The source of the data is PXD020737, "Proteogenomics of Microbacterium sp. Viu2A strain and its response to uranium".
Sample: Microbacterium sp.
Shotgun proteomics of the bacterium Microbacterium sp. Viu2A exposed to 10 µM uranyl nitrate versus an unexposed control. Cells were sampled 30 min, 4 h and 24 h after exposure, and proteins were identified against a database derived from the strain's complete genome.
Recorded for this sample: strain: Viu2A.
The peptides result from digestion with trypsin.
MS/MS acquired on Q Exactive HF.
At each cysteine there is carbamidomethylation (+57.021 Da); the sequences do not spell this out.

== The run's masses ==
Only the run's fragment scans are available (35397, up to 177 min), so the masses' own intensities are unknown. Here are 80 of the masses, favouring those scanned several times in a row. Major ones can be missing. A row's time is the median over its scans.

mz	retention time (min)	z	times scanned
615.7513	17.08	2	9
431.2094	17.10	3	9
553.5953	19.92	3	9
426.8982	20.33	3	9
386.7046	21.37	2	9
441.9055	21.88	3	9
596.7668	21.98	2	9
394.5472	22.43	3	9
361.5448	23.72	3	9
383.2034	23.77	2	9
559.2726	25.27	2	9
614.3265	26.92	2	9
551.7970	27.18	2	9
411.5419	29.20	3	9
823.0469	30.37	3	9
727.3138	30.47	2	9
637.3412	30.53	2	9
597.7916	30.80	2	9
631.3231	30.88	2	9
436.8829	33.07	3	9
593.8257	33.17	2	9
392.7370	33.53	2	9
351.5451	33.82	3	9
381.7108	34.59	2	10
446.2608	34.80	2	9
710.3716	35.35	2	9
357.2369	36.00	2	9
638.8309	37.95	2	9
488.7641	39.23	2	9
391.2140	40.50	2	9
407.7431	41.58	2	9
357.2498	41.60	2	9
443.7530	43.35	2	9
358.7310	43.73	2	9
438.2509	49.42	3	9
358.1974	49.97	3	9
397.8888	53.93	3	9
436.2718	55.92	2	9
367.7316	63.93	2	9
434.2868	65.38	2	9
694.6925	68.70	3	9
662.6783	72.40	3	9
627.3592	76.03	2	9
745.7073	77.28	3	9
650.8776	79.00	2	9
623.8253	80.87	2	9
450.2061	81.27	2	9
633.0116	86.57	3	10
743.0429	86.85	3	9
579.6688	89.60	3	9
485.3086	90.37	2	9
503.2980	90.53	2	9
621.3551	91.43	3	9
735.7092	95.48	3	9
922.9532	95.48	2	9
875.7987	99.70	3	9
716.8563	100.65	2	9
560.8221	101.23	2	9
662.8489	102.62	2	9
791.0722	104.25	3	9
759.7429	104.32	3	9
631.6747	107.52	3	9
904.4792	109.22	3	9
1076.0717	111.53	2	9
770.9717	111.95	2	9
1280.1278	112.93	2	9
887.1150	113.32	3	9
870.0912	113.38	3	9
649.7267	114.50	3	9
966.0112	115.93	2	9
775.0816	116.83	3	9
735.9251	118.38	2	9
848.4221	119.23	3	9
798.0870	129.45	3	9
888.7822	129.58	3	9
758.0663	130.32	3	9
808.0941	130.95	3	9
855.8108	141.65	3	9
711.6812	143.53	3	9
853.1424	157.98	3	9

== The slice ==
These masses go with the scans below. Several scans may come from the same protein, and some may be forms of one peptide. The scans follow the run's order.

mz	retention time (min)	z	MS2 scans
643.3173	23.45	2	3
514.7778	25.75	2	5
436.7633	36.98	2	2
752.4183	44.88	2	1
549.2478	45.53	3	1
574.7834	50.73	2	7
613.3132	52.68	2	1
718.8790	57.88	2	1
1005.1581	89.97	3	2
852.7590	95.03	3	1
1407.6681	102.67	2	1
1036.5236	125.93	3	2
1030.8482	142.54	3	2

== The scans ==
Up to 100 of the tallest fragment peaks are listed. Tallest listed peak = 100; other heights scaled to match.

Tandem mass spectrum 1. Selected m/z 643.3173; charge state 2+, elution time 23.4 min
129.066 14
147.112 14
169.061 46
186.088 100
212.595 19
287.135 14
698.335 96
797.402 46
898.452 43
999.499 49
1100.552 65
Annotated peaks: y1 = 147.112; y6 = 698.335; y7 = 797.402; y8 = 898.452; y9 = 999.499; y10 = 1100.552; b2 = 186.088; b3 = 287.135; b2-NH3 = 169.061
Interpretation: GQTTTVGTETYK (99%)
From: Membrane fusion protein biotin-lipoyl like domain-containing protein (PWF71_10635, A0AAJ5V940, Microbacterium maritypicum)

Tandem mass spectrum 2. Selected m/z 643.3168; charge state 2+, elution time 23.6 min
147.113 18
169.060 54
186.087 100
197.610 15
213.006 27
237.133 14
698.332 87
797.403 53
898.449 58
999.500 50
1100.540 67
The same precursor as scan 1 and at about the same time. Recurring here: that scan's b2, y1, y6, y7, y8, y9 and y10.
Annotated peaks: y1 = 147.113; y6 = 698.332; y7 = 797.403; y8 = 898.449; y9 = 999.500; y10 = 1100.540; b2 = 186.087; b2-NH3 = 169.060
Interpretation: GQTTTVGTETYK (99%)
From: Membrane fusion protein biotin-lipoyl like domain-containing protein (PWF71_10635, A0AAJ5V940, Microbacterium maritypicum)

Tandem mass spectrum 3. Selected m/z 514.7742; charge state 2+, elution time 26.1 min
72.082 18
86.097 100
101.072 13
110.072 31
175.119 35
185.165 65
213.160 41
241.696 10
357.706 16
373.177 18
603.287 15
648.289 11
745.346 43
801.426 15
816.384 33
Annotated peaks: y1 = 175.119; y6 = 648.289; y7 = 745.346; y7²⁺ = 373.177; y8 = 816.384; b2 = 213.160; a2 = 185.165; Imm-V = 72.082; Imm-L/I = 86.097
Interpretation: IVAPGEDATR (90%)
From: PRD domain-containing protein (PWF71_05605, A0AAJ5VDD0, Microbacterium maritypicum)

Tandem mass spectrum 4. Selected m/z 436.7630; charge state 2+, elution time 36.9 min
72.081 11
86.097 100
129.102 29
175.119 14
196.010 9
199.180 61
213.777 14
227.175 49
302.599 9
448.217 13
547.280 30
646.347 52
Annotated peaks: y1 = 175.119; y4 = 448.217; y5 = 547.280; y6 = 646.347; b2 = 227.175; a2 = 199.180; Imm-V = 72.081; Imm-L/I = 86.097
Interpretation: ILVVASDR (65%) / LLVVASDR (30%)
From: Phosphoribosylaminoimidazole-succinocarboxamide synthase (purC, A0A4Y4B7G7, Microbacterium maritypicum)

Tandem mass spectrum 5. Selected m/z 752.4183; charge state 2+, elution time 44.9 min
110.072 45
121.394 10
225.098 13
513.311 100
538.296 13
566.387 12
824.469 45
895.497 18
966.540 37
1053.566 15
Annotated peaks: y5 = 513.311; y8 = 824.469; y9 = 895.497; y10 = 966.540; y11 = 1053.566; b5 = 538.296; int HS = 225.098; Imm-H = 110.072
Interpretation: VTIHSAAPVDPAAVR (90%)
From: Cation transporter (NMQ05_03305, A0ACD4B7Z5, Microbacterium maritypicum)

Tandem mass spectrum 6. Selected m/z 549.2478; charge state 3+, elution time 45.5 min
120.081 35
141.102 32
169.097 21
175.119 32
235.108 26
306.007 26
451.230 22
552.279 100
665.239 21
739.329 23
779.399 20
Annotated peaks: y1 = 175.119; y3 = 451.230; y4 = 552.279; y6 = 779.399; y12²⁺ = 739.329; b2 = 169.097; a2 = 141.102; Imm-F = 120.081
Interpretation: APMGEHDENITFER (90%)
From: Phosphoribosylaminoimidazole-succinocarboxamide synthase (purC, A0A4Y4B7G7, Microbacterium maritypicum)

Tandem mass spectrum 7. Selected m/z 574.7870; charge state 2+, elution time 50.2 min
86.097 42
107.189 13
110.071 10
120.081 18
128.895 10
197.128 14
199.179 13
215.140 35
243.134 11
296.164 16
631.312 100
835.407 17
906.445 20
Annotated peaks: y7 = 631.312; y9 = 835.407; y10 = 906.445; b2 = 243.134; b3-H2O = 296.164; a2 = 215.140; Imm-L/I = 86.097; Imm-F = 120.081
Interpretation: ELAGFPTSGGGR (90%)
From: Tyrosine-protein phosphatase (F6W70_02780, A0AAD3ZYV8, Microbacterium maritypicum)

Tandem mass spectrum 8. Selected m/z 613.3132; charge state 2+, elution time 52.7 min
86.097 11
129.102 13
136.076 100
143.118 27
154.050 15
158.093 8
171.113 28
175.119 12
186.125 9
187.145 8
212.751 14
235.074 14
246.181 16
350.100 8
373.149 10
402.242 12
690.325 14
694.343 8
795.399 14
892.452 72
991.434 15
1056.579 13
Annotated peaks: y1 = 175.119; y4 = 402.242; y6 = 694.343; y7 = 795.399; y8 = 892.452; b2 = 171.113; y1-NH3 = 158.093; a2 = 143.118; Imm-Y = 136.076
Interpretation: VAYPTYEVGAR (99%)
From: Aminotransferase (dapC, A0AAJ5V954, Microbacterium maritypicum)

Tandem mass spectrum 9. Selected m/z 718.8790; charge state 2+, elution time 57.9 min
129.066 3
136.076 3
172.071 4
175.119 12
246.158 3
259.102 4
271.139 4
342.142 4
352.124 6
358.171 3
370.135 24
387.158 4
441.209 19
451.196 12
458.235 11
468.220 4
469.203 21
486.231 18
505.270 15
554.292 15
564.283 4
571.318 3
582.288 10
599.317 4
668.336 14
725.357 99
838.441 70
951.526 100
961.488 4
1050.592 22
Annotated peaks: y1 = 175.119; y2 = 246.158; y5 = 505.270; y6 = 668.336; y7 = 725.357; y8 = 838.441; y9 = 951.526; y10 = 1050.592; b2 = 129.066; b5 = 387.158; b6 = 486.231; b7 = 599.317; b5-NH3 = 370.135; b6-H2O = 468.220; b6-NH3 = 469.203; b7-NH3 = 582.288; a6 = 458.235; a7 = 571.318; int GN = 172.071; int SGN = 259.102; int GNV = 271.139; int SGNV = 358.171; Imm-Y = 136.076
Interpretation: AGSGNVLIGYGTTAR (99%)
From: Dihydrolipoamide acetyltransferase component of pyruvate dehydrogenase complex (F6W70_14760, A0AAD3ZYM6, Microbacterium maritypicum)

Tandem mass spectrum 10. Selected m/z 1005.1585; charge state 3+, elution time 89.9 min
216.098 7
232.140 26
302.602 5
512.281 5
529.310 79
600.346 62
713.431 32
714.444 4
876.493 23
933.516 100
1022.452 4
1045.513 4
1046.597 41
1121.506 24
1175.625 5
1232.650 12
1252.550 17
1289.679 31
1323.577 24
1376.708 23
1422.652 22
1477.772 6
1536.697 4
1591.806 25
Annotated peaks: y2 = 232.140; y5 = 529.310; y6 = 600.346; y7 = 713.431; y8 = 876.493; y9 = 933.516; y10 = 1046.597; y11 = 1175.625; y12 = 1232.650; y13 = 1289.679; y14 = 1376.708; y15 = 1477.772; y16 = 1591.806; b10 = 1022.452; b11 = 1121.506; b12 = 1252.550; b13 = 1323.577; b14 = 1422.652; b15 = 1536.697; y5-NH3 = 512.281; int NT = 216.098
Interpretation: AKAAYDDADTVMAVNTSGGEIGYLAPTVGR (99%)
From: ABC transporter substrate-binding protein (F6W70_13110, A0AAD3X151, Microbacterium maritypicum)

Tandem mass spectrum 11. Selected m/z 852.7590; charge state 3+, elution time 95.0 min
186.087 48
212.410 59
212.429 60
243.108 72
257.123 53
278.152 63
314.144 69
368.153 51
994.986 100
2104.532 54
Annotated peaks: y2 = 278.152; b4 = 257.123; b5-NH3 = 368.153; int AGG = 186.087; int GGQ = 243.108; int AGGQ = 314.144
Interpretation: AAGGQALPIVGDVRDDDDITEAVMK (60%) / another sequence or form (40%)
From: NAD(P)-dependent oxidoreductase (NMQ05_16205, A0ACD4B5H1, Microbacterium maritypicum), if the peptide is right

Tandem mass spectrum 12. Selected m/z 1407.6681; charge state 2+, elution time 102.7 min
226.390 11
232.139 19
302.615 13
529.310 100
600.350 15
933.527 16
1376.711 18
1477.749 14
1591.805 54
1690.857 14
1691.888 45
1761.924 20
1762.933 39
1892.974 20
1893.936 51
Compared with scan 10, this peptide measures about 199.13 Da lighter. The peaks in common include that scan's y2, y5, y6, y9, y14, y15 and y16.
Annotated peaks: y2 = 232.139; y5 = 529.310; y6 = 600.350; y9 = 933.527; y14 = 1376.711; y15 = 1477.749; y16 = 1591.805; y17 = 1690.857; y18 = 1761.924; y19 = 1892.974; y18 M+1 = 1762.933
Interpretation: AAYDDADTVMAVNTSGGEIGYLAPTVGR (90%)
From: ABC transporter substrate-binding protein (F6W70_13110, A0AAD3X151, Microbacterium maritypicum)

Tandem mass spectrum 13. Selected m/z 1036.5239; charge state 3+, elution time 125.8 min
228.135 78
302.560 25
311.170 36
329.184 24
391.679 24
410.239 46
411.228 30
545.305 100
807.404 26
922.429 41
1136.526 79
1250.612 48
Annotated peaks: y5 = 545.305; y7 = 807.404; y8 = 922.429; y10 = 1136.526; b2 = 228.135; b3 = 329.184; b3-H2O = 311.170; b4-H2O = 410.239; b4-NH3 = 411.228
Interpretation: QVTVLGEIFGKQDEADKLVDDFDAAVER (60%) / another sequence or form (40%)
From: ABC transporter substrate-binding protein (F6W70_13110, A0AAD3X151, Microbacterium maritypicum), if the peptide is right

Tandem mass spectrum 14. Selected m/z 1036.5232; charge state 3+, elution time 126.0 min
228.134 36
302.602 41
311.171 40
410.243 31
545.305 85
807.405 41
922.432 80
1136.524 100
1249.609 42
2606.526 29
Annotated peaks: y5 = 545.305; y7 = 807.405; y8 = 922.432; y10 = 1136.524; y11 = 1249.609; b2 = 228.134; b3-H2O = 311.171; b4-H2O = 410.243
Interpretation: QVTVLGEIFGKQDEADKLVDDFDAAVER (60%) / another sequence or form (40%)
From: ABC transporter substrate-binding protein (F6W70_13110, A0AAD3X151, Microbacterium maritypicum), if the peptide is right

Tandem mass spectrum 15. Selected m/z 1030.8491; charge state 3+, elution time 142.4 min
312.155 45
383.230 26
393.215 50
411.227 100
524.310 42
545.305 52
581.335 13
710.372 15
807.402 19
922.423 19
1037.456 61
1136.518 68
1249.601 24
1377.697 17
Annotated peaks: y5 = 545.305; y7 = 807.402; y8 = 922.423; y9 = 1037.456; y10 = 1136.518; y11 = 1249.601; y12 = 1377.697; b3 = 312.155; b4 = 411.227; b5 = 524.310; b6 = 581.335; b7 = 710.372; b4-H2O = 393.215; a4 = 383.230
Interpretation: (pyro)-QVTVLGEIFGKQDEADKLVDDFDAAVER (90%)
From: ABC transporter substrate-binding protein (F6W70_13110, A0AAD3X151, Microbacterium maritypicum)

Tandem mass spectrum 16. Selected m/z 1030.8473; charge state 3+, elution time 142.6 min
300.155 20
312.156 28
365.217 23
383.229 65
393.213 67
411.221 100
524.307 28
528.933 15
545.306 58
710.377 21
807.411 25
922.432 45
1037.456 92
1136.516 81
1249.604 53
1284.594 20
Same precursor as scan 15 and at about the same time. The peaks in common include scan 15's b5, b7, y5, y7, y8, y9, y10 and y11.
Annotated peaks: y5 = 545.306; y7 = 807.411; y8 = 922.432; y9 = 1037.456; y10 = 1136.516; y11 = 1249.604; b3 = 312.156; b4 = 411.221; b5 = 524.307; b7 = 710.377; b4-H2O = 393.213; a4 = 383.229; int LGE = 300.155
Interpretation: (pyro)-QVTVLGEIFGKQDEADKLVDDFDAAVER (90%)
From: ABC transporter substrate-binding protein (F6W70_13110, A0AAD3X151, Microbacterium maritypicum)

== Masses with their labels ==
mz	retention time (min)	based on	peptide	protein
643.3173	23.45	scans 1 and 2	GQTTTVGTETYK	Membrane fusion protein biotin-lipoyl like domain-containing protein (A0AAJ5V940)
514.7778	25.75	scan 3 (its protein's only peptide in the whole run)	IVAPGEDATR	PRD domain-containing protein (A0AAJ5VDD0) (rests on one peptide)
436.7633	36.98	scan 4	ILVVASDR (I or L uncertain)	purC
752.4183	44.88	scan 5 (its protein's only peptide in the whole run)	VTIHSAAPVDPAAVR	Cation transporter (A0ACD4B7Z5) (rests on one peptide)
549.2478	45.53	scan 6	APMGEHDENITFER	purC
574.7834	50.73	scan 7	ELAGFPTSGGGR	Tyrosine-protein phosphatase (A0AAD3ZYV8)
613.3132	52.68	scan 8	VAYPTYEVGAR	dapC
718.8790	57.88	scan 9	AGSGNVLIGYGTTAR	Dihydrolipoamide acetyltransferase component of pyruvate dehydrogenase complex (A0AAD3ZYM6)
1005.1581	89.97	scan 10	AKAAYDDADTVMAVNTSGGEIGYLAPTVGR	ABC transporter substrate-binding protein (A0AAD3X151)
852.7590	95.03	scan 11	AAGGQALPIVGDVRDDDDITEAVMK (uncertain)	NAD(P)-dependent oxidoreductase (A0ACD4B5H1), if the peptide is right
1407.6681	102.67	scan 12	AAYDDADTVMAVNTSGGEIGYLAPTVGR	ABC transporter substrate-binding protein (A0AAD3X151)
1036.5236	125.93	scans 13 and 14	QVTVLGEIFGKQDEADKLVDDFDAAVER (uncertain)	ABC transporter substrate-binding protein (A0AAD3X151), if the peptide is right
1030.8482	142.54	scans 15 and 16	(pyro)-QVTVLGEIFGKQDEADKLVDDFDAAVER	ABC transporter substrate-binding protein (A0AAD3X151)

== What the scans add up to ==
- Scans 4 and 6: 2 peptides of Phosphoribosylaminoimidazole-succinocarboxamide synthase (purC, A0A4Y4B7G7, Microbacterium maritypicum). These scans cover residues 37-44 and 153-166 of its 292 residues.
- Scans 10, 12, 15 and 16: 3 peptides of ABC transporter substrate-binding protein (F6W70_13110, A0AAD3X151, Microbacterium maritypicum). These scans cover residues 159-216 of its 331 residues. Scans 13 and 14 may belong here too.